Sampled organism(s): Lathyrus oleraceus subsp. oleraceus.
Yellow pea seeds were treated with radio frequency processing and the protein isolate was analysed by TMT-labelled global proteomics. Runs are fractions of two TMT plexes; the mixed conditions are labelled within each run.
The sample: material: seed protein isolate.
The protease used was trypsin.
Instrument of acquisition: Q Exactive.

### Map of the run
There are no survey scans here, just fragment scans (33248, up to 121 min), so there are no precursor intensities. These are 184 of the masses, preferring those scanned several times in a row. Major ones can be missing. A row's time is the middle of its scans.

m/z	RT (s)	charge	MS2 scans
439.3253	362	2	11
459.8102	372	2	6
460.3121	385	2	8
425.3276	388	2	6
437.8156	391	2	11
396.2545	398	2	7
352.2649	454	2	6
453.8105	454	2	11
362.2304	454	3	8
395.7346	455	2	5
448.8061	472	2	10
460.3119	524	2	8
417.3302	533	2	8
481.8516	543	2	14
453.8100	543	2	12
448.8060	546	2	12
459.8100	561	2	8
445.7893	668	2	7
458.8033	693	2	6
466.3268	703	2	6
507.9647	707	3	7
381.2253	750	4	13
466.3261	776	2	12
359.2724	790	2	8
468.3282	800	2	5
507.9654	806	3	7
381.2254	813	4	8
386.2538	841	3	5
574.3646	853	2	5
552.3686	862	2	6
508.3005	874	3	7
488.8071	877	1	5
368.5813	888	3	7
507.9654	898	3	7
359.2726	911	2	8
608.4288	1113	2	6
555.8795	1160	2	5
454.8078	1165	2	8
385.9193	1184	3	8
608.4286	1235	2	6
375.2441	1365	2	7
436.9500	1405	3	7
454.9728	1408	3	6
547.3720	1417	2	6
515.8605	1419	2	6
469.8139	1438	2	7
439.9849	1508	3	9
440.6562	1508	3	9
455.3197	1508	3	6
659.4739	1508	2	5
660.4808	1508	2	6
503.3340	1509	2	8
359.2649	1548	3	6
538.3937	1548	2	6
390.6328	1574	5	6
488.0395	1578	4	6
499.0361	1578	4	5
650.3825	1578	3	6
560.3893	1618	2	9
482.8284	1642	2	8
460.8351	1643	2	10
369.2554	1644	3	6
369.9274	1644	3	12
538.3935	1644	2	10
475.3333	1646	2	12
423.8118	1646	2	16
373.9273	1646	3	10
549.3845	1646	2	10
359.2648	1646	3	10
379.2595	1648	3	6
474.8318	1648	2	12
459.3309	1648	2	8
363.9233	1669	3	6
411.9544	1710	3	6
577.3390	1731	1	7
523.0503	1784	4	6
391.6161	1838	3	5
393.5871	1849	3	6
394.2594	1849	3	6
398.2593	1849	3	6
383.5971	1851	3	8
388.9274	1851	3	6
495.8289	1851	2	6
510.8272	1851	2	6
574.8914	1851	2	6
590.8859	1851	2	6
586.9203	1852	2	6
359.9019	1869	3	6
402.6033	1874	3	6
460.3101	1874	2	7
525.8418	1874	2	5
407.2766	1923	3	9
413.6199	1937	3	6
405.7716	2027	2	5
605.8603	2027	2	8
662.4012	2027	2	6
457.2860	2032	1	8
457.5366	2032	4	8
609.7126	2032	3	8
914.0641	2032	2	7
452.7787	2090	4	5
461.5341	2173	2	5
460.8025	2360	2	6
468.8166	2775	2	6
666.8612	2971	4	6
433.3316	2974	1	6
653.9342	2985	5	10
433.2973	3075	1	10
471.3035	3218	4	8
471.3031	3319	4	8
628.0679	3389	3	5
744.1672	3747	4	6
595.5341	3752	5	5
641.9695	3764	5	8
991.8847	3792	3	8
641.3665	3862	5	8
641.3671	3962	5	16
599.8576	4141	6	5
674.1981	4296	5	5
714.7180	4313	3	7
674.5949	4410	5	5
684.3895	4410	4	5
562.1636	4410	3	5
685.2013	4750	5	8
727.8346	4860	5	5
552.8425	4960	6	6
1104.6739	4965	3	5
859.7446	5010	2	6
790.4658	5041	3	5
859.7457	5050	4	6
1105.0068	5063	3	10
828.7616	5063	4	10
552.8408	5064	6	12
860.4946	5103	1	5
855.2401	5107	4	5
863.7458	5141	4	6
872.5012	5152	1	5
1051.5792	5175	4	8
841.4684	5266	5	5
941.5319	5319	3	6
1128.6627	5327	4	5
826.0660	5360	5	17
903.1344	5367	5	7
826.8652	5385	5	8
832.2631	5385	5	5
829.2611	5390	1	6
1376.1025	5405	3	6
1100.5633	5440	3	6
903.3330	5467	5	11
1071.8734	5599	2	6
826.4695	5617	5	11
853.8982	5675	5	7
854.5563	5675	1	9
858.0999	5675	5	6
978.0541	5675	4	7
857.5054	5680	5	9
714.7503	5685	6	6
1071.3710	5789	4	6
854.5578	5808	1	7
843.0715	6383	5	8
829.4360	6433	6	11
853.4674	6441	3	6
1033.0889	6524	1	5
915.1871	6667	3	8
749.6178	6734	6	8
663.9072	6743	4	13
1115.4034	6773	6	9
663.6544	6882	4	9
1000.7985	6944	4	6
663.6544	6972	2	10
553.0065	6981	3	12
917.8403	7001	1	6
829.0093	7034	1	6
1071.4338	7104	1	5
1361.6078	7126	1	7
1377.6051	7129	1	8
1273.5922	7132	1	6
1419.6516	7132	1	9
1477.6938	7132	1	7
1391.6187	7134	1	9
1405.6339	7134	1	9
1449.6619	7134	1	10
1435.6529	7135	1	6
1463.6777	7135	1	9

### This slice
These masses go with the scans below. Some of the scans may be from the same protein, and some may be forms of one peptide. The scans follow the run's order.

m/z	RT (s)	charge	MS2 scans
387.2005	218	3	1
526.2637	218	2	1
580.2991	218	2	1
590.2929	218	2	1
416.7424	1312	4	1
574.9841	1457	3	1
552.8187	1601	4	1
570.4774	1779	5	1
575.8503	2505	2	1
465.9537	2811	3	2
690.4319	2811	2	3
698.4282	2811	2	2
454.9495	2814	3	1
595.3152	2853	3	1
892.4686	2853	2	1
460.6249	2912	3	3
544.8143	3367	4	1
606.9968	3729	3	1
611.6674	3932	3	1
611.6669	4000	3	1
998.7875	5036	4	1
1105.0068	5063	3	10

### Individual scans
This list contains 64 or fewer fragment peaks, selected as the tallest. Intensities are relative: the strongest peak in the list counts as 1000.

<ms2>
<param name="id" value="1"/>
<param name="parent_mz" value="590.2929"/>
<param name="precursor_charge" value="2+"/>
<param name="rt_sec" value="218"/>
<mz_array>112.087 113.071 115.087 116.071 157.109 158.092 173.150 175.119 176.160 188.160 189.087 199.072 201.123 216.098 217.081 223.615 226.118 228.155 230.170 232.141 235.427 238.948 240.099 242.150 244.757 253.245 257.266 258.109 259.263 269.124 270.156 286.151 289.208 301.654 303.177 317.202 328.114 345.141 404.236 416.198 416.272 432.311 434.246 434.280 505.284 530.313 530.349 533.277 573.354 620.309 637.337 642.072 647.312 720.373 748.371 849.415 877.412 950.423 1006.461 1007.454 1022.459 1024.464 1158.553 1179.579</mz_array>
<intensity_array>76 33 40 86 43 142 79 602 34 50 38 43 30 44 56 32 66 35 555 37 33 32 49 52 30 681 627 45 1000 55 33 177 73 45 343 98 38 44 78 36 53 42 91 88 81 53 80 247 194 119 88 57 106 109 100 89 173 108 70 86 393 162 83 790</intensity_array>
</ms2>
Ion assignments: 112.087 (R-NH3 immonium) | 157.109 (y(1)-H2O) | 158.092 (y(1)-NH3) | 175.119 (y(1)) | 230.170 (tag ion) | 286.151 (y(2)-NH3) | 289.208 (a(1)) | 303.177 (y(2)) | 317.202 (b(1)) | 345.141 (int. ESQ) | 404.236 (b(2)) | 505.284 (a(3)) | 533.277 (b(3)) | 620.309 (b(4)) | 647.312 (y(5)) | 720.373 (a(5)) | 748.371 (b(5)) | 849.415 (a(6)) | 877.412 (b(6)) | 1179.579 (prec)
Ranking:
1) (+229.16)-SSESQEQR 0.99
Source protein: a variant or close relative of Convicilin (cvc, Q9M3X6)

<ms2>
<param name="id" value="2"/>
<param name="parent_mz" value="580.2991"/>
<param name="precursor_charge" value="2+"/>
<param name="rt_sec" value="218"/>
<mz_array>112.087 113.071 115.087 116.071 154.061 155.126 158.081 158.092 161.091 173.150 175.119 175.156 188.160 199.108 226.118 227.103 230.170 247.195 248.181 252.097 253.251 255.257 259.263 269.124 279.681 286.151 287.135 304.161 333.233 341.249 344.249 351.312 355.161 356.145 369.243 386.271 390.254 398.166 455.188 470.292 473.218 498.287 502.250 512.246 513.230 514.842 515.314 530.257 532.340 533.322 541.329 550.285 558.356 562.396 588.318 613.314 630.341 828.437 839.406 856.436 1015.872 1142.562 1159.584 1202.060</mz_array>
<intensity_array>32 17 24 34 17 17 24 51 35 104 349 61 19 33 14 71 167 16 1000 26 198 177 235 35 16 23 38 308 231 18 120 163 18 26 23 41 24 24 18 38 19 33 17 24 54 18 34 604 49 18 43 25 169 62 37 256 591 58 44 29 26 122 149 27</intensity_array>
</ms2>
Ion assignments: 112.087 (R-NH3 immonium) | 158.092 (y(1)-NH3) | 175.119 (y(1)) | 230.170 (tag ion) | 286.151 (y(2)-H2O) | 287.135 (y(2)-NH3) | 304.161 (y(2)) | 356.145 (int. PEE) | 386.271 (b(1)) | 498.287 (b(2)-NH3) | 512.246 (y(4)-H2O) | 513.230 (y(4)-NH3) | 515.314 (b(2)) | 530.257 (y(4)) | 613.314 (b(3)-NH3) | 630.341 (b(3)) | 828.437 (a(5)) | 839.406 (b(5)-NH3) | 856.436 (b(5)) | 1159.584 (prec)
Ranking:
1) (+229.16)-REDPEER 0.98
Source protein: Convicilin (cvc, Q9M3X6) (or a close relative)

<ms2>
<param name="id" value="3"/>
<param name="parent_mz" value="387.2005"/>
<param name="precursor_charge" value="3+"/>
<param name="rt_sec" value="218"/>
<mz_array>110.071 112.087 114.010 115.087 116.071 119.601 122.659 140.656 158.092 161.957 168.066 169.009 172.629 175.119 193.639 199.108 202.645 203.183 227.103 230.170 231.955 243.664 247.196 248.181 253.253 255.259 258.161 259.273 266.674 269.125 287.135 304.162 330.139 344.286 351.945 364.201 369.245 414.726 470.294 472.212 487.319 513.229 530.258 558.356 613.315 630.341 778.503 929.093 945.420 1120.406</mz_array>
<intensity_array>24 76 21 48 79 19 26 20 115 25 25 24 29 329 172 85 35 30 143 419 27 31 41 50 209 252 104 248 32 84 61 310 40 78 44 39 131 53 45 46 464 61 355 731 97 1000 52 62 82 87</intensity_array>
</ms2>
The same neutral mass as scan 2, at another charge and at about the same time. Recurring here: scan 2's b(3), y(1), y(2) and y(4).
Ion assignments: 112.087 (R-NH3 immonium) | 158.092 (y(1)-NH3) | 175.119 (y(1)) | 193.639 (b(1)²⁺) | 199.108 (int. PE-CO) | 227.103 (int. PE) | 230.170 (tag ion) | 258.161 (b(2)²⁺) | 287.135 (y(2)-NH3) | 304.162 (y(2)) | 364.201 (b(4)²⁺) | 487.319 (a(2)) | 513.229 (y(4)-NH3) | 530.258 (y(4)) | 613.315 (b(3)-NH3) | 630.341 (b(3))
Ranking:
1) (+229.16)-REDPEER 0.99
Source protein: Convicilin (cvc, Q9M3X6) (or a close relative)

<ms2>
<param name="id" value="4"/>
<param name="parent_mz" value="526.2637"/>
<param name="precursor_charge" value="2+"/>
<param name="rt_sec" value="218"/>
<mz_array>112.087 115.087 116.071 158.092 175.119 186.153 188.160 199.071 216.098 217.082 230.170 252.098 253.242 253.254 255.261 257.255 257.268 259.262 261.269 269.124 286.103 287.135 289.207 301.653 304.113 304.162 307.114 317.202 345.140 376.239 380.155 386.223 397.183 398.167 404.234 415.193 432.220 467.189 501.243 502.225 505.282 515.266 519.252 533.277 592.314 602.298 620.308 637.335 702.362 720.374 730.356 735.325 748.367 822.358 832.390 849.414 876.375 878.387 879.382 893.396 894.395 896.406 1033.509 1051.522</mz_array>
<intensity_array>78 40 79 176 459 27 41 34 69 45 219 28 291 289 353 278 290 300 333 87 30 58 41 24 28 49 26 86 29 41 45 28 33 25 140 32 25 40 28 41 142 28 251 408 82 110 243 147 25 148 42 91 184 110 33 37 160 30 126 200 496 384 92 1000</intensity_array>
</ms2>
Ion assignments: 112.087 (R-NH3 immonium) | 158.092 (y(1)-NH3) | 175.119 (y(1)) | 230.170 (tag ion) | 286.103 (int. SES-H2O) | 287.135 (y(2)-NH3) | 289.207 (a(1)) | 304.113 (int. SES) | 304.162 (y(2)) | 317.202 (b(1)) | 345.140 (int. ESQ) | 376.239 (a(2)) | 386.223 (b(2)-H2O) | 404.234 (b(2)) | 415.193 (y(3)-NH3) | 432.220 (y(3)) | 501.243 (y(4)-H2O) | 502.225 (y(4)-NH3) | 505.282 (a(3)) | 515.266 (b(3)-H2O) | 519.252 (y(4)) | 533.277 (b(3)) | 592.314 (a(4)) | 602.298 (b(4)-H2O) | 620.308 (b(4)) | 720.374 (a(5)) | 730.356 (b(5)-H2O) | 735.325 (y(6)) | 748.367 (b(5)) | 1051.522 (prec)
Ranking:
1) (+229.16)-SSESQER 0.99
Source protein: Convicilin (cvc, Q9M3X6)

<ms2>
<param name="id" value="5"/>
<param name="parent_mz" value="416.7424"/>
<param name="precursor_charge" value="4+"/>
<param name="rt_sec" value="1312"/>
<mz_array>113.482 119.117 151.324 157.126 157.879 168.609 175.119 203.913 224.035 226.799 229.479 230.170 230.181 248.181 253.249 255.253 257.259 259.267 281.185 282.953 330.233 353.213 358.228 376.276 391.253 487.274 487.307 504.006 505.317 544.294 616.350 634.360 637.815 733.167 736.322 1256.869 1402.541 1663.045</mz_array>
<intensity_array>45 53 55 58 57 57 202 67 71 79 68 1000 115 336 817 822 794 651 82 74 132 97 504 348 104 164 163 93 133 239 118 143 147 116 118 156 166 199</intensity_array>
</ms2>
Ion assignments: 230.170 (tag ion) | 330.233 (a(1)) | 358.228 (b(1)) | 376.276 (y(1)) | 487.274 (b(2)) | 487.307 (y(2)-H2O) | 505.317 (y(2)) | 544.294 (b(3)) | 616.350 (y(3)-H2O) | 634.360 (y(3))
Ranking:
1) (+229.16)-QEGEK(+229.16)EEK(+229.16) 0.99
Source protein: Convicilin (cvc, Q9M3X6) (or a close relative)

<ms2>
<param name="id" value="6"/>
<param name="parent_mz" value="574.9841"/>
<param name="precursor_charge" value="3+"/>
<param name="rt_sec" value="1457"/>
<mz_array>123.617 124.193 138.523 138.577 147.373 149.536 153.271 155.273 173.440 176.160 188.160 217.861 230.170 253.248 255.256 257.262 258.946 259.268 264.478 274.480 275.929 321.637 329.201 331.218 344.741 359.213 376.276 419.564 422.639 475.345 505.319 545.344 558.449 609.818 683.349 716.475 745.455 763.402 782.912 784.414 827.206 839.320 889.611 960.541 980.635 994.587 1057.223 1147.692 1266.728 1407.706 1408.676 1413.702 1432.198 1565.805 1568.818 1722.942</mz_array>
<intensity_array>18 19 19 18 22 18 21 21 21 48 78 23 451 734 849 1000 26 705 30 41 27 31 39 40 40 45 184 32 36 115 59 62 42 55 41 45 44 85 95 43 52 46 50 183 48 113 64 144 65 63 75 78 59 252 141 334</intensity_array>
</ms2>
Ion assignments: 230.170 (tag ion) | 331.218 (a(1)) | 359.213 (b(1)) | 376.276 (y(1)) | 505.319 (y(2)) | 609.818 (b(6)²⁺) | 716.475 (b(2)) | 763.402 (y(4)) | 960.541 (b(4)) | 1722.942 (prec)
Ranking:
1) (+229.16)-EK(+229.16)EDEEEK(+229.16) 0.90
Source protein: Convicilin (cvc, Q9M3X6)

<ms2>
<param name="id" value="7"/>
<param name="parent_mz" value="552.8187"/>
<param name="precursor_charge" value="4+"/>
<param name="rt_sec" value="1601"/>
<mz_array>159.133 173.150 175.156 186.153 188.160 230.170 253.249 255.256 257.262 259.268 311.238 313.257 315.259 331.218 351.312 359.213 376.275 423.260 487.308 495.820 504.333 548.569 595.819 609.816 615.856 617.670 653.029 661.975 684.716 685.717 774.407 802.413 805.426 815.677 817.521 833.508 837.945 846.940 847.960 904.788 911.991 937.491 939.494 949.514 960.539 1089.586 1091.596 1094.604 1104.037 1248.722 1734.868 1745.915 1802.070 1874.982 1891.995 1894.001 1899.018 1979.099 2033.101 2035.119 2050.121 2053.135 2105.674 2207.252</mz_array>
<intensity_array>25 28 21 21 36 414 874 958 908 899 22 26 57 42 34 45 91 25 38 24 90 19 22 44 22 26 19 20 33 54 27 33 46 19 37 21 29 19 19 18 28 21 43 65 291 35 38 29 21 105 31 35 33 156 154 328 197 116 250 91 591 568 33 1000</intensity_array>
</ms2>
Relative to scan 6, the neutral mass is about 485.32 Da heavier. The peaks in common include that scan's b(1), b(4), b(6)²⁺ and y(1). Shifted by that mass: scan 6's y(4) to 1248.722 (y(6) here).
Ion assignments: 230.170 (tag ion) | 331.218 (a(1)) | 359.213 (b(1)) | 376.275 (y(1)) | 423.260 (b(3)²⁺) | 487.308 (y(2)-NH3) | 495.820 (y(4)²⁺) | 504.333 (y(2)) | 609.816 (b(6)²⁺) | 615.856 (y(6)-H2O²⁺) | 817.521 (a(3)) | 960.539 (b(4)) | 1089.586 (b(5)) | 1248.722 (y(6))
Ranking:
1) (+229.16)-EK(+229.16)EDEEEK(+229.16)QK(+229.16) 0.90
Source protein: Convicilin (cvc, Q9M3X6)

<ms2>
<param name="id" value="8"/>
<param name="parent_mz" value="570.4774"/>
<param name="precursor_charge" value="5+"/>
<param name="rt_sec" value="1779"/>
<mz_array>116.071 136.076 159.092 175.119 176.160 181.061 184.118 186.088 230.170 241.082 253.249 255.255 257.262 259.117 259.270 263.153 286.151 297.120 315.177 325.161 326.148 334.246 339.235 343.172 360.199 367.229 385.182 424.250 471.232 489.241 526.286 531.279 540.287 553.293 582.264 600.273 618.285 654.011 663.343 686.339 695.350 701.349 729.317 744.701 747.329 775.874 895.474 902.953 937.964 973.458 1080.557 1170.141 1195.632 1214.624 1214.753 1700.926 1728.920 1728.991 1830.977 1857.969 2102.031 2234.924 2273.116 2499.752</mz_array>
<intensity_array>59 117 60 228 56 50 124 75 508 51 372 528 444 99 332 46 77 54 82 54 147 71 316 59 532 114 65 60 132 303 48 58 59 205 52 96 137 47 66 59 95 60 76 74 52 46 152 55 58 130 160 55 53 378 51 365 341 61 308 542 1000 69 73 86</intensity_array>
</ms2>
Ion assignments: 136.076 (Y immonium) | 159.092 (W immonium) | 175.119 (y(1)) | 184.118 (b(1)²⁺) | 186.088 (int. GQ) | 230.170 (tag ion) | 286.151 (y(2)-NH3) | 339.235 (a(1)) | 343.172 (y(3)-NH3) | 360.199 (y(3)) | 367.229 (b(1)) | 424.250 (b(2)) | 471.232 (y(4)-H2O) | 489.241 (y(4)) | 531.279 (b(7)-H2O²⁺) | 540.287 (b(7)²⁺) | 553.293 (b(3)) | 600.273 (y(5)-H2O) | 618.285 (y(5)) | 686.339 (b(9)²⁺) | 701.349 (b(13)³⁺) | 729.317 (y(6)-H2O) | 747.329 (y(6)) | 895.474 (b(5)) | 1700.926 (a(10)) | 1728.920 (b(10)) | 1857.969 (b(11)) | 2102.031 (b(13))
Ranking:
1) (+229.16)-HGEWRPSYEK(+229.16)EEDEEEGQR 0.99
Source protein: Convicilin (cvc, Q9M3X6)

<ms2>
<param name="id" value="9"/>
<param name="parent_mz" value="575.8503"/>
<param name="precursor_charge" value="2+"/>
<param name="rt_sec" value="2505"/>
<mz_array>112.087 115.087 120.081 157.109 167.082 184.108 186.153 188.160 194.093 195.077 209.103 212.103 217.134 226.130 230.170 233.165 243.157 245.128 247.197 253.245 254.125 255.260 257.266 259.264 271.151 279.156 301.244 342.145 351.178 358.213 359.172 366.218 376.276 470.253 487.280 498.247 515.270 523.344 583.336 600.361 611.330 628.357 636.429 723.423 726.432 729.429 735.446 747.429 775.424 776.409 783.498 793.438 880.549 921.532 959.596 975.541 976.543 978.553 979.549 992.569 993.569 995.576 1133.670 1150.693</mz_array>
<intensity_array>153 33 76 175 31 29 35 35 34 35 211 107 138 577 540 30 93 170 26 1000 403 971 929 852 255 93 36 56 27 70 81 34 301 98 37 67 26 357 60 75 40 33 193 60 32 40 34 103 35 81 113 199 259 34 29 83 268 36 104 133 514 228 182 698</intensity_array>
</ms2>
Ion assignments: 112.087 (R-NH3 immonium) | 120.081 (F immonium) | 230.170 (tag ion) | 243.157 (a(2)) | 254.125 (b(2)-NH3) | 271.151 (b(2)) | 351.178 (b(3)-NH3) | 376.276 (y(1)) | 487.280 (a(4)) | 498.247 (b(4)-NH3) | 515.270 (b(4)) | 523.344 (y(2)) | 600.361 (a(5)) | 611.330 (b(5)-NH3) | 628.357 (b(5)) | 636.429 (y(3)) | 747.429 (a(6)) | 775.424 (b(6)) | 783.498 (y(4)) | 880.549 (y(5)) | 1150.693 (prec)
Ranking:
1) RNPFLFK(+229.16) 0.99
Source protein: Convicilin (cvc, Q9M3X6) (or a close relative)

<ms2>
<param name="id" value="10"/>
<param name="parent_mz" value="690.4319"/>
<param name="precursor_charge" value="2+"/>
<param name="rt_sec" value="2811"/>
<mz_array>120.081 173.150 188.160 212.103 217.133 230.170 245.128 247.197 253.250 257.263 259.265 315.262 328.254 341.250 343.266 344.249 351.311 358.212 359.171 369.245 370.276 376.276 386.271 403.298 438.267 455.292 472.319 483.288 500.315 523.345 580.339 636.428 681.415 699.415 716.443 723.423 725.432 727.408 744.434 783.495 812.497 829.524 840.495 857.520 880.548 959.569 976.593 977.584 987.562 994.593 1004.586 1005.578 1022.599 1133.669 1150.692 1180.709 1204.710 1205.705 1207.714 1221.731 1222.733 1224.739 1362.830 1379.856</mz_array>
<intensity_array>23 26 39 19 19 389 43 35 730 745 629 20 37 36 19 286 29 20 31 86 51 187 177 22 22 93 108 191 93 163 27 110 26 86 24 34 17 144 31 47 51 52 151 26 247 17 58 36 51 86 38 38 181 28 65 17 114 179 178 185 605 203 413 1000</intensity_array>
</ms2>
Relative to scan 9, the neutral mass is about 229.16 Da heavier. Shared peaks include that scan's y(1), y(2), y(3), y(4) and y(5). Moved by the same mass: scan 9's b(2) to 500.315, b(4) to 744.434, b(5) to 857.520, b(6) to 1004.586.
Ion assignments: 120.081 (F immonium) | 230.170 (tag ion) | 358.212 (int. PFL) | 359.171 (int. NPF) | 376.276 (y(1)) | 386.271 (b(1)) | 472.319 (a(2)) | 483.288 (b(2)-NH3) | 500.315 (b(2)) | 523.345 (y(2)) | 580.339 (b(3)-NH3) | 636.428 (y(3)) | 716.443 (a(4)) | 727.408 (b(4)-NH3) | 744.434 (b(4)) | 783.495 (y(4)) | 829.524 (a(5)) | 840.495 (b(5)-NH3) | 857.520 (b(5)) | 880.548 (y(5)) | 976.593 (a(6)) | 987.562 (b(6)-NH3) | 994.593 (y(6)) | 1004.586 (b(6)) | 1379.856 (prec)
Ranking:
1) (+229.16)-RNPFLFK(+229.16) 0.99
Source protein: Convicilin (cvc, Q9M3X6) (or a close relative)

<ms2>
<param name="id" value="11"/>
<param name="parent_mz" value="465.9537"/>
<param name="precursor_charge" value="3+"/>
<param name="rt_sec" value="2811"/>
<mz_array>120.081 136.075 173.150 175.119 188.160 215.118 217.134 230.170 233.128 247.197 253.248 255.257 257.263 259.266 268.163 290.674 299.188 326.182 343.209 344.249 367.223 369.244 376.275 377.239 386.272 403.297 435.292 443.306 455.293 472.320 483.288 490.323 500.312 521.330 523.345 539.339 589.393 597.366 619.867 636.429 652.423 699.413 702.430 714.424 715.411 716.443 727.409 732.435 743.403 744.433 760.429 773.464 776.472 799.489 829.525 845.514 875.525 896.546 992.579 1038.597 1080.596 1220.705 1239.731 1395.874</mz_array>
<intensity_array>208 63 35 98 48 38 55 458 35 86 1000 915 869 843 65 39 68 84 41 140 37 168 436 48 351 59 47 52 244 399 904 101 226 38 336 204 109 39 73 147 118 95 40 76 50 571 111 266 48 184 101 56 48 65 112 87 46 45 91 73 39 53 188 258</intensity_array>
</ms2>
Ion assignments: none
Ranking: no reliable match

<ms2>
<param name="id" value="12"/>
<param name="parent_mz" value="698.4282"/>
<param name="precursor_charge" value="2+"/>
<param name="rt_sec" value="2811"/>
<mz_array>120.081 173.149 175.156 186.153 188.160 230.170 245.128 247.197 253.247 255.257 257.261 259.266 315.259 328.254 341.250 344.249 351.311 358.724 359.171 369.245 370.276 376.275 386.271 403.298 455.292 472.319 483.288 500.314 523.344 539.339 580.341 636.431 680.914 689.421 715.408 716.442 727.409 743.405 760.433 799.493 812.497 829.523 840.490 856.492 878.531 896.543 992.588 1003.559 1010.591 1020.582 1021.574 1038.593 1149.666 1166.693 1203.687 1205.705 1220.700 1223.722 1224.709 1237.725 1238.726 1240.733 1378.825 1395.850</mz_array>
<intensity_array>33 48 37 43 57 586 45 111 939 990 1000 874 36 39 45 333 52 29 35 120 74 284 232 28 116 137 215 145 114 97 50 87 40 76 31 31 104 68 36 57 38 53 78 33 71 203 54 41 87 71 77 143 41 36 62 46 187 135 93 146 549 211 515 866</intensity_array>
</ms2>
Ion assignments: none
Ranking: none found

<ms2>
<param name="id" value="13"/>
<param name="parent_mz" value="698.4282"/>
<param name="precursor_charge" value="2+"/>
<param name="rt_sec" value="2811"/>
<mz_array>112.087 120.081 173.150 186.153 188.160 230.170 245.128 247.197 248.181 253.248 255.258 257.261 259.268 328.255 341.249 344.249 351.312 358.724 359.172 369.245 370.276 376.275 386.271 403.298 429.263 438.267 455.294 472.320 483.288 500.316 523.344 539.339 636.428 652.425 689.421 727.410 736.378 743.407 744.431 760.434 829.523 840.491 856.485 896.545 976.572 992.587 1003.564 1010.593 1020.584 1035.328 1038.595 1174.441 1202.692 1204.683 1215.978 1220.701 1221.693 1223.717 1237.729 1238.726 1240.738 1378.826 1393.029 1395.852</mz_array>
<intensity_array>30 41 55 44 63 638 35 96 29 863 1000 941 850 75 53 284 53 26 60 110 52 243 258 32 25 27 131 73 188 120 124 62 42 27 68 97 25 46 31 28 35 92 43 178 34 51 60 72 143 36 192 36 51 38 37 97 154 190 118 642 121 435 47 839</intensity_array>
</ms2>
Relative to scan 10, the neutral mass is about 15.99 Da heavier. Shared peaks include scan 10's b(1), b(2), y(1), y(2) and y(3). Shifted by that mass: that scan's b(4) to 760.434, b(6) to 1020.584, y(5) to 896.545, y(6) to 1010.593.
Ion assignments: 112.087 (R-NH3 immonium) | 120.081 (F immonium) | 230.170 (tag ion) | 376.275 (y(1)) | 386.271 (b(1)) | 472.320 (a(2)) | 483.288 (b(2)-NH3) | 500.316 (b(2)) | 523.344 (y(2)) | 636.428 (y(3)) | 689.421 (prec-H2O²⁺) | 743.407 (b(4)-NH3) | 760.434 (b(4)) | 856.485 (b(5)-NH3) | 896.545 (y(5)) | 992.587 (a(6)) | 1003.564 (b(6)-NH3) | 1010.593 (y(6)) | 1020.584 (b(6)) | 1395.852 (prec)
Ranking:
1) (+229.16)-RNP(+15.99)FLFK(+229.16) 0.70
Source protein: Convicilin (cvc, Q9M3X6) (or a close relative), if the peptide is right

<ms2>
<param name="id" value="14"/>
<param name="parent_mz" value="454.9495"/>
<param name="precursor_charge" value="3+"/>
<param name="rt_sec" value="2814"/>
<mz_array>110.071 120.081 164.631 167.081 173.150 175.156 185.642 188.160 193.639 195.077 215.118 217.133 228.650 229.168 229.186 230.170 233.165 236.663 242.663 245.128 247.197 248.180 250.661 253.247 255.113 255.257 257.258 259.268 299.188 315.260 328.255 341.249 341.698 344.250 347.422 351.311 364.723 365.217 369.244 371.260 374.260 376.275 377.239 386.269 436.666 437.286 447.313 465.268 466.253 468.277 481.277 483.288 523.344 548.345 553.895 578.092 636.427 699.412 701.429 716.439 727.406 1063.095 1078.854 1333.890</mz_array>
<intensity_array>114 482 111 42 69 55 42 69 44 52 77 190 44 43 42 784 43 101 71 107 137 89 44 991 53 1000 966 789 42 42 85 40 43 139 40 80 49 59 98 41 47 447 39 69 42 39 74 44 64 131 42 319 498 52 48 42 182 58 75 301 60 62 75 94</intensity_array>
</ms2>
Ion assignments: none
Ranking: no confident match

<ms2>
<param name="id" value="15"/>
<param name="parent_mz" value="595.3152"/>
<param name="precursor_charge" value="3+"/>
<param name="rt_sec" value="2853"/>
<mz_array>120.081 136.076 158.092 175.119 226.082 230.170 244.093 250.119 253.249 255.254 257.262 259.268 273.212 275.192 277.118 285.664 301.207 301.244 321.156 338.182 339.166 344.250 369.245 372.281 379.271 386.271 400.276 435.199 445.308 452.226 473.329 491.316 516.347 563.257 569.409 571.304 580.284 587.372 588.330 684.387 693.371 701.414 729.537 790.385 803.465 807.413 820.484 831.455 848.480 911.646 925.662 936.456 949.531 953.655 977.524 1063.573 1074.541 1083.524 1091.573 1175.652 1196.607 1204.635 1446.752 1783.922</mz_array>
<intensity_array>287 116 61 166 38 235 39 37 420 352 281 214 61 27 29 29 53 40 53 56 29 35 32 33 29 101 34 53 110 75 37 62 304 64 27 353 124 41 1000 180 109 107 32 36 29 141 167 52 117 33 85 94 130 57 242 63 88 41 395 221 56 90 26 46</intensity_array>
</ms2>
Ion assignments: 120.081 (F immonium) | 136.076 (Y immonium) | 158.092 (y(1)-NH3) | 175.119 (y(1)) | 226.082 (int. EN-H2O) | 230.170 (tag ion) | 244.093 (int. EN) | 277.118 (int. FE) | 285.664 (b(3)-H2O²⁺) | 321.156 (y(2)-NH3) | 338.182 (y(2)) | 386.271 (b(1)) | 435.199 (y(3)-NH3) | 445.308 (a(2)) | 452.226 (y(3)) | 563.257 (y(4)-NH3) | 571.304 (b(3)-NH3) | 580.284 (y(4)) | 588.330 (b(3)) | 684.387 (b(4)-NH3) | 693.371 (y(5)) | 701.414 (b(4)) | 790.385 (y(6)-NH3) | 807.413 (y(6)) | 820.484 (a(5)) | 831.455 (b(5)-NH3) | 848.480 (b(5)) | 936.456 (y(7)) | 949.531 (a(6)) | 977.524 (b(6)) | 1063.573 (a(7)) | 1074.541 (b(7)-NH3) | 1083.524 (y(8)) | 1091.573 (b(7)) | 1196.607 (y(9)) | 1446.752 (b(10)) | 1783.922 (prec)
Ranking:
1) (+229.16)-RSDLFENLQNYR 0.99
Source protein: Convicilin (cvc, Q9M3X6) (or a close relative)

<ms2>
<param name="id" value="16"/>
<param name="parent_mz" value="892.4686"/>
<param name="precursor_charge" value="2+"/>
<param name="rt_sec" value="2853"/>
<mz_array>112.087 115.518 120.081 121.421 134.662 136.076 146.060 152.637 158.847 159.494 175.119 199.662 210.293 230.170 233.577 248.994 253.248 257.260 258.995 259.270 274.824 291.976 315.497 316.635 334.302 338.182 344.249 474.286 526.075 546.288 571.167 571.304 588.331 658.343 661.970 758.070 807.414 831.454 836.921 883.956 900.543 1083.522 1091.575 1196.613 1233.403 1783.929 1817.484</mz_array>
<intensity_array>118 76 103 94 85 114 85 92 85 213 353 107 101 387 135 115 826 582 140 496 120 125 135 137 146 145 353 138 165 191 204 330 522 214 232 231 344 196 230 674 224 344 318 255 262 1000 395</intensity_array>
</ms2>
The same neutral mass as scan 15, at another charge and at about the same time. Shared peaks include that scan's b(3), b(7), y(1), y(2), y(6), y(8) and y(9).
Ion assignments: 112.087 (R-NH3 immonium) | 120.081 (F immonium) | 136.076 (Y immonium) | 175.119 (y(1)) | 230.170 (tag ion) | 338.182 (y(2)) | 546.288 (b(7)²⁺) | 571.304 (b(3)-NH3) | 588.331 (b(3)) | 658.343 (b(9)-NH3²⁺) | 807.414 (y(6)) | 831.454 (b(5)-NH3) | 883.956 (prec-NH3²⁺) | 1083.522 (y(8)) | 1091.575 (b(7)) | 1196.613 (y(9)) | 1783.929 (prec)
Ranking:
1) (+229.16)-RSDLFENLQNYR 0.99
Source protein: Convicilin (cvc, Q9M3X6) (or a close relative)

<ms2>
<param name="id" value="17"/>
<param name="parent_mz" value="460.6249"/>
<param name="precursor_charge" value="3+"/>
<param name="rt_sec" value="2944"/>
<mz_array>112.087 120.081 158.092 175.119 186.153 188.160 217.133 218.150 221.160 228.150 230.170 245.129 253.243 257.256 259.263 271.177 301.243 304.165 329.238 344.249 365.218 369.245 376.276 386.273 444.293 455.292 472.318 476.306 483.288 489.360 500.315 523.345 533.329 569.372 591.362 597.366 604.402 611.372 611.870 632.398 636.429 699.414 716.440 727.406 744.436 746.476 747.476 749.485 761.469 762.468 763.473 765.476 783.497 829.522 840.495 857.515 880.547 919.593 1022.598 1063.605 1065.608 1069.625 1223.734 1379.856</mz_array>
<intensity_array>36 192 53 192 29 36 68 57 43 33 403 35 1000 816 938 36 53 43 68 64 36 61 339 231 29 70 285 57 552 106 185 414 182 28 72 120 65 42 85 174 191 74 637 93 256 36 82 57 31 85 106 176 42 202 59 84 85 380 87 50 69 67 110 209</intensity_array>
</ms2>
Same neutral mass as scan 10, in a different charge state, but 2 min later. Recurring here: scan 10's b(2), b(4), b(5), y(1), y(2), y(3), y(4) and y(5).
Ion assignments: 112.087 (R-NH3 immonium) | 120.081 (F immonium) | 230.170 (tag ion) | 376.276 (y(1)) | 386.273 (b(1)) | 472.318 (a(2)) | 483.288 (b(2)-NH3) | 500.315 (b(2)) | 523.345 (y(2)) | 569.372 (a(3)) | 597.366 (b(3)) | 636.429 (y(3)) | 716.440 (a(4)) | 727.406 (b(4)-NH3) | 744.436 (b(4)) | 783.497 (y(4)) | 829.522 (a(5)) | 840.495 (b(5)-NH3) | 857.515 (b(5)) | 880.547 (y(5)) | 1379.856 (prec)
Ranking:
1) (+229.16)-RNPFLFK(+229.16) 0.99
Source protein: Convicilin (cvc, Q9M3X6) (or a close relative)

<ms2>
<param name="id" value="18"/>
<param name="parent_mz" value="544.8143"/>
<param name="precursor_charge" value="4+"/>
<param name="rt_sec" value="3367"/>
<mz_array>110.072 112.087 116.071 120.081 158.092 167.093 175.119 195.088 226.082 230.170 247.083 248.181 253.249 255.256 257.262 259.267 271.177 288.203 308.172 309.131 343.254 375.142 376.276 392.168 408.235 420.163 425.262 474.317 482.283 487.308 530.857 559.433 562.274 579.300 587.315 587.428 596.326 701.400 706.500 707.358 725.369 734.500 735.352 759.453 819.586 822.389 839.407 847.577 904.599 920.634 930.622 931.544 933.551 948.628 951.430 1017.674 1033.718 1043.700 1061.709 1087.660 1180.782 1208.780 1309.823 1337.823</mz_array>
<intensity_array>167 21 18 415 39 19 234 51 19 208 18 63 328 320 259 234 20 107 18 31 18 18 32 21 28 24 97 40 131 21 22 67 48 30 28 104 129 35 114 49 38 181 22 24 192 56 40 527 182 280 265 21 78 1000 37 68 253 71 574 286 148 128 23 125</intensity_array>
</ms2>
Ion assignments: 110.072 (H immonium) | 112.087 (R-NH3 immonium) | 120.081 (F immonium) | 158.092 (y(1)-NH3) | 167.093 (int. GH-CO) | 175.119 (y(1)) | 195.088 (int. GH) | 230.170 (tag ion) | 271.177 (y(2)-NH3) | 288.203 (y(2)) | 308.172 (int. GHI) | 309.131 (int. NGH) | 408.235 (y(3)-NH3) | 425.262 (y(3)) | 482.283 (y(4)) | 559.433 (a(1)) | 579.300 (y(5)-NH3) | 587.428 (b(1)) | 596.326 (y(5)) | 706.500 (a(2)) | 707.358 (y(6)-H2O) | 725.369 (y(6)) | 734.500 (b(2)) | 819.586 (a(3)) | 822.389 (y(7)-NH3) | 839.407 (y(7)) | 847.577 (b(3)) | 920.634 (a(4)) | 930.622 (b(4)-H2O) | 948.628 (b(4)) | 951.430 (y(8)-NH3) | 1033.718 (a(5)) | 1043.700 (b(5)-H2O) | 1061.709 (b(5)) | 1180.782 (a(6)) | 1208.780 (b(6)) | 1309.823 (a(7)) | 1337.823 (b(7))
Ranking:
1) (+229.16)-K(+229.16)FLTLFENENGHIR 0.99
Source protein: Convicilin (cvc, Q9M3X6) (or a close relative)

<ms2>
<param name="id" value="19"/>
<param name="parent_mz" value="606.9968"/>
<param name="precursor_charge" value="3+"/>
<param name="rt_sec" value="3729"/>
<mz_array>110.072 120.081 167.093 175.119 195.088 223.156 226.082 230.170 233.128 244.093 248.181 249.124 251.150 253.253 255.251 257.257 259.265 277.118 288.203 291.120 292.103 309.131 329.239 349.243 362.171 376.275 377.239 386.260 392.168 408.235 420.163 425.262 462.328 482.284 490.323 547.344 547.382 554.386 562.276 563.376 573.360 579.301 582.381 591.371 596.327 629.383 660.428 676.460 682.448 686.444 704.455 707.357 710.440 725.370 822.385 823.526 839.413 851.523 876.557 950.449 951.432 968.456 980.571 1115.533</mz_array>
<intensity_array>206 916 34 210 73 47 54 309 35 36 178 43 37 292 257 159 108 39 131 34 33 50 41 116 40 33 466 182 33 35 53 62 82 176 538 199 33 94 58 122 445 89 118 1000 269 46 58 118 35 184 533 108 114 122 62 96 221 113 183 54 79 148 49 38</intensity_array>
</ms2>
Against scan 18, the neutral mass is about 357.26 Da lighter. Shared peaks include scan 18's y(1), y(2), y(3), y(4), y(5), y(6) and y(7). Shifted by that mass: that scan's b(2) to 377.239 (b(1) here), b(3) to 490.323 (b(2) here), b(4) to 591.371 (b(3) here), b(5) to 704.455 (b(4) here), b(6) to 851.523 (b(5) here).
Ion assignments: 110.072 (H immonium) | 120.081 (F immonium) | 167.093 (int. GH-CO) | 175.119 (y(1)) | 195.088 (int. GH) | 223.156 (int. HI-CO) | 226.082 (int. EN-H2O) | 230.170 (tag ion) | 244.093 (int. EN) | 249.124 (int. FE-CO) | 251.150 (int. HI) | 277.118 (int. FE) | 288.203 (y(2)) | 309.131 (int. NGH) | 349.243 (a(1)) | 377.239 (b(1)) | 408.235 (y(3)-NH3) | 425.262 (y(3)) | 462.328 (a(2)) | 482.284 (y(4)) | 490.323 (b(2)) | 563.376 (a(3)) | 573.360 (b(3)-H2O) | 579.301 (y(5)-NH3) | 591.371 (b(3)) | 596.327 (y(5)) | 676.460 (a(4)) | 686.444 (b(4)-H2O) | 704.455 (b(4)) | 707.357 (y(6)-H2O) | 725.370 (y(6)) | 822.385 (y(7)-NH3) | 823.526 (a(5)) | 839.413 (y(7)) | 851.523 (b(5)) | 950.449 (y(8)-H2O) | 951.432 (y(8)-NH3) | 968.456 (y(8)) | 980.571 (b(6)) | 1115.533 (y(9))
Ranking:
1) (+229.16)-FLTLFENENGHIR 0.99
Source protein: Convicilin (cvc, Q9M3X6) (or a close relative)

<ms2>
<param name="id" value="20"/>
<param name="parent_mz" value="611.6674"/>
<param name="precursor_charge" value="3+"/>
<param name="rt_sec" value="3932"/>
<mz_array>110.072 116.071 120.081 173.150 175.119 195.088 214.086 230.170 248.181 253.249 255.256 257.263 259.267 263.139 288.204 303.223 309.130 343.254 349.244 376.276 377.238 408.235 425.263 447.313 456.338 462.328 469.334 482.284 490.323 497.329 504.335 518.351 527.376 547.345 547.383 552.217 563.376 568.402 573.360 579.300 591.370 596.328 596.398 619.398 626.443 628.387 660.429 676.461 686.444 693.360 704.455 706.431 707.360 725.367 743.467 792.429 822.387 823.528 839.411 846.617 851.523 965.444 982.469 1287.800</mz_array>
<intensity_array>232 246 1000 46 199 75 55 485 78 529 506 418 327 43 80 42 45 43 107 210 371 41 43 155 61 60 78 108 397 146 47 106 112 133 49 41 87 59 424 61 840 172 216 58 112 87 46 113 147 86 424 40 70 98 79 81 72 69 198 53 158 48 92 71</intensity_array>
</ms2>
Relative to scan 19, the neutral mass is about 14.01 Da heavier. Recurring here: scan 19's b(5), y(1), y(2), y(3), y(4), y(5), y(6) and y(7). Shifted by that mass: scan 19's y(8) to 982.469.
Ion assignments: 110.072 (H immonium) | 120.081 (F immonium) | 175.119 (y(1)) | 195.088 (int. GH) | 230.170 (tag ion) | 288.204 (y(2)) | 309.130 (int. NGH) | 349.244 (a(1)) | 377.238 (b(1)) | 408.235 (y(3)-NH3) | 425.263 (y(3)) | 462.328 (a(2)) | 482.284 (y(4)) | 490.323 (b(2)) | 563.376 (a(3)) | 573.360 (b(3)-H2O) | 579.300 (y(5)-NH3) | 591.370 (b(3)) | 596.328 (y(5)) | 676.461 (a(4)) | 686.444 (b(4)-H2O) | 704.455 (b(4)) | 707.360 (y(6)-H2O) | 725.367 (y(6)) | 822.387 (y(7)-NH3) | 823.528 (a(5)) | 839.411 (y(7)) | 851.523 (b(5)) | 965.444 (y(8)-NH3) | 982.469 (y(8))
Ranking:
1) (+229.16)-FLTLFE(+14.02)NENGHIR 0.90
Source protein: Convicilin (cvc, Q9M3X6) (or a close relative)

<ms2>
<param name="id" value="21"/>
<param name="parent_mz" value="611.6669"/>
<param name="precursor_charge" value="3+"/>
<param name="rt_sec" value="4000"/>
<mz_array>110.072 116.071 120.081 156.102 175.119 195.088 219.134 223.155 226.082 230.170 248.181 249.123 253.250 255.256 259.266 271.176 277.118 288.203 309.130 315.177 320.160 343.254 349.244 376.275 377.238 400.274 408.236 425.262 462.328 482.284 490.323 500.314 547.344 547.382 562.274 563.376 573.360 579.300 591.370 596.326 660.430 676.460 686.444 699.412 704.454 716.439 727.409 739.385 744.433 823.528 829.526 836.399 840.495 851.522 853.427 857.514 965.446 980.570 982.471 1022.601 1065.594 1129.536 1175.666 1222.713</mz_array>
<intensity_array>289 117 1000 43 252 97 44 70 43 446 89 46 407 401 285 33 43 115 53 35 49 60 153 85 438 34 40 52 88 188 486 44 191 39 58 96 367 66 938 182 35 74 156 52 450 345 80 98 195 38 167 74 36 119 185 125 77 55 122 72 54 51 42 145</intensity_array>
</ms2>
The same precursor as scan 20. A modification may sit on another residue here, which would move the fragments between the two sites. Recurring here: that scan's b(4), b(5), y(1), y(2), y(3), y(4), y(5) and y(8).
Ion assignments: 110.072 (H immonium) | 120.081 (F immonium) | 175.119 (y(1)) | 195.088 (int. GH) | 230.170 (tag ion) | 249.123 (int. FE-CO) | 271.176 (y(2)-NH3) | 277.118 (int. FE) | 288.203 (y(2)) | 309.130 (int. NGH) | 349.244 (a(1)) | 377.238 (b(1)) | 408.236 (y(3)-NH3) | 425.262 (y(3)) | 462.328 (a(2)) | 482.284 (y(4)) | 490.323 (b(2)) | 563.376 (a(3)) | 573.360 (b(3)-H2O) | 579.300 (y(5)-NH3) | 591.370 (b(3)) | 596.326 (y(5)) | 676.460 (a(4)) | 686.444 (b(4)-H2O) | 704.454 (b(4)) | 739.385 (y(6)) | 823.528 (a(5)) | 836.399 (y(7)-NH3) | 851.522 (b(5)) | 853.427 (y(7)) | 965.446 (y(8)-NH3) | 980.570 (b(6)) | 982.471 (y(8)) | 1129.536 (y(9))
Ranking:
1) (+229.16)-FLTLFENE(+14.02)NGHIR 0.90
Source protein: Convicilin (cvc, Q9M3X6) (or a close relative)

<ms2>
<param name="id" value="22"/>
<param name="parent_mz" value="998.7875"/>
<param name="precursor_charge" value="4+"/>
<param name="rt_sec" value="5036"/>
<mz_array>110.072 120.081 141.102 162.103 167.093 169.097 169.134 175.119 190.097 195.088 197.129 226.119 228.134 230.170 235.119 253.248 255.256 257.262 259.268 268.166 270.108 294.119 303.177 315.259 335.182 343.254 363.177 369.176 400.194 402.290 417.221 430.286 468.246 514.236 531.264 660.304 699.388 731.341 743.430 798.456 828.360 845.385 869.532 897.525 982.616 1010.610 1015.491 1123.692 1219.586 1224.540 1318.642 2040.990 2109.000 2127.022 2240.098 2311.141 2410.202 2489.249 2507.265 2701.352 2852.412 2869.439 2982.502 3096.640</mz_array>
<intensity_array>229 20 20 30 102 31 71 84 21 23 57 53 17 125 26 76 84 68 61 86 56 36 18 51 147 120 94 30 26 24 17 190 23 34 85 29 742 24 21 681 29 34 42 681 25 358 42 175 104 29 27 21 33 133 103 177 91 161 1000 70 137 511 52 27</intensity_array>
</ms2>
Ion assignments: none
Ranking: unidentified

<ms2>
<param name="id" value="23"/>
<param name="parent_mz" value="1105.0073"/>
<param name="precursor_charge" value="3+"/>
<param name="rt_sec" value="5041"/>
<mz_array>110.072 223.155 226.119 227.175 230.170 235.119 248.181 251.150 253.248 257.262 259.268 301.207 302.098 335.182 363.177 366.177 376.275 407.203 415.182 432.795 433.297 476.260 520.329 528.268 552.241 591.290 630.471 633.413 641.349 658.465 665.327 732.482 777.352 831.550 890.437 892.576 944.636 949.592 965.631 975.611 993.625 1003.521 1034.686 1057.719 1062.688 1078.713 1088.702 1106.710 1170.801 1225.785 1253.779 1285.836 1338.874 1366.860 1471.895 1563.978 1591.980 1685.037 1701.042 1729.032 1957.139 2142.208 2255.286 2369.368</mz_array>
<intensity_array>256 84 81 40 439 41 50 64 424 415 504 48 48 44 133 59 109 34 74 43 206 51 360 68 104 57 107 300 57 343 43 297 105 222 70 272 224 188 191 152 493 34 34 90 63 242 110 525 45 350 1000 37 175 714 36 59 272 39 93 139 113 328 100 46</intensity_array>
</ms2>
Ion assignments: 110.072 (H immonium) | 223.155 (int. HI-CO) | 226.119 (int. PQ) | 227.175 (int. LI) | 230.170 (tag ion) | 235.119 (int. PH) | 251.150 (int. HI) | 301.207 (b(1)) | 302.098 (int. DAD) | 363.177 (int. PQH) | 366.177 (int. HID) | 376.275 (y(1)) | 415.182 (int. IDAD) | 433.297 (y(2)) | 476.260 (int. LPQH) | 520.329 (y(3)) | 591.290 (int. PQHID) | 630.471 (a(2)) | 633.413 (y(4)) | 658.465 (b(2)) | 732.482 (y(5)) | 831.550 (y(6)) | 892.576 (b(4)) | 944.636 (y(7)) | 965.631 (a(5)) | 975.611 (b(5)-H2O) | 993.625 (b(5)) | 1057.719 (y(8)) | 1078.713 (a(6)) | 1088.702 (b(6)-H2O) | 1106.710 (b(6)) | 1170.801 (y(9)) | 1225.785 (a(7)) | 1253.779 (b(7)) | 1285.836 (y(10)) | 1338.874 (a(8)) | 1366.860 (b(8)) | 1471.895 (y(12)) | 1563.978 (a(10)) | 1591.980 (b(10)) | 1701.042 (a(11)) | 1729.032 (b(11)) | 1957.139 (b(13)) | 2369.368 (b(17))
Ranking:
1) (+229.16)-AK(+229.16)PHTIFLPQHIDADLILVVLSGK(+229.16) 0.99
Source protein: Convicilin (cvc, Q9M3X6)

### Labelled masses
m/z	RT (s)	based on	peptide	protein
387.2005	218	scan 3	(+229.16)-REDPEER	cvc (or a close relative)
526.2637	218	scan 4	(+229.16)-SSESQER	cvc
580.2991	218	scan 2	(+229.16)-REDPEER	cvc (or a close relative)
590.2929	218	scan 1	(+229.16)-SSESQEQR	a variant or close relative of cvc
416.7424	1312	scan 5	(+229.16)-QEGEK(+229.16)EEK(+229.16)	cvc (or a close relative)
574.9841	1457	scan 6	(+229.16)-EK(+229.16)EDEEEK(+229.16)	cvc
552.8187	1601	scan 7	(+229.16)-EK(+229.16)EDEEEK(+229.16)QK(+229.16)	cvc
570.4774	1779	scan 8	(+229.16)-HGEWRPSYEK(+229.16)EEDEEEGQR	cvc
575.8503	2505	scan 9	RNPFLFK(+229.16)	cvc (or a close relative)
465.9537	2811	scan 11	unassigned	-
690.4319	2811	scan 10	(+229.16)-RNPFLFK(+229.16)	cvc (or a close relative)
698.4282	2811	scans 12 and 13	(+229.16)-RNP(+15.99)FLFK(+229.16) (uncertain)	cvc (or a close relative), if the peptide is right
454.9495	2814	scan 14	unassigned	-
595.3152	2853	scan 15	(+229.16)-RSDLFENLQNYR	cvc (or a close relative)
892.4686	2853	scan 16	(+229.16)-RSDLFENLQNYR	cvc (or a close relative)
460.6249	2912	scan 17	(+229.16)-RNPFLFK(+229.16)	cvc (or a close relative)
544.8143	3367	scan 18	(+229.16)-K(+229.16)FLTLFENENGHIR	cvc (or a close relative)
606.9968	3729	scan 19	(+229.16)-FLTLFENENGHIR	cvc (or a close relative)
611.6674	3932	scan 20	(+229.16)-FLTLFE(+14.02)NENGHIR	cvc (or a close relative)
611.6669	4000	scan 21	(+229.16)-FLTLFENE(+14.02)NGHIR	cvc (or a close relative)
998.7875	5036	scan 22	unassigned	-
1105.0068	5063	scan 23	(+229.16)-AK(+229.16)PHTIFLPQHIDADLILVVLSGK(+229.16)	cvc

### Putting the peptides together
- Scans 1, 2, 3, 4, 5, 6, 7, 8, 9, 10, 15, 16, 17, 18, 19, 20, 21 and 23: 12 peptides of Convicilin (cvc, Q9M3X6) or of its close relatives. Scan 13 may belong here too.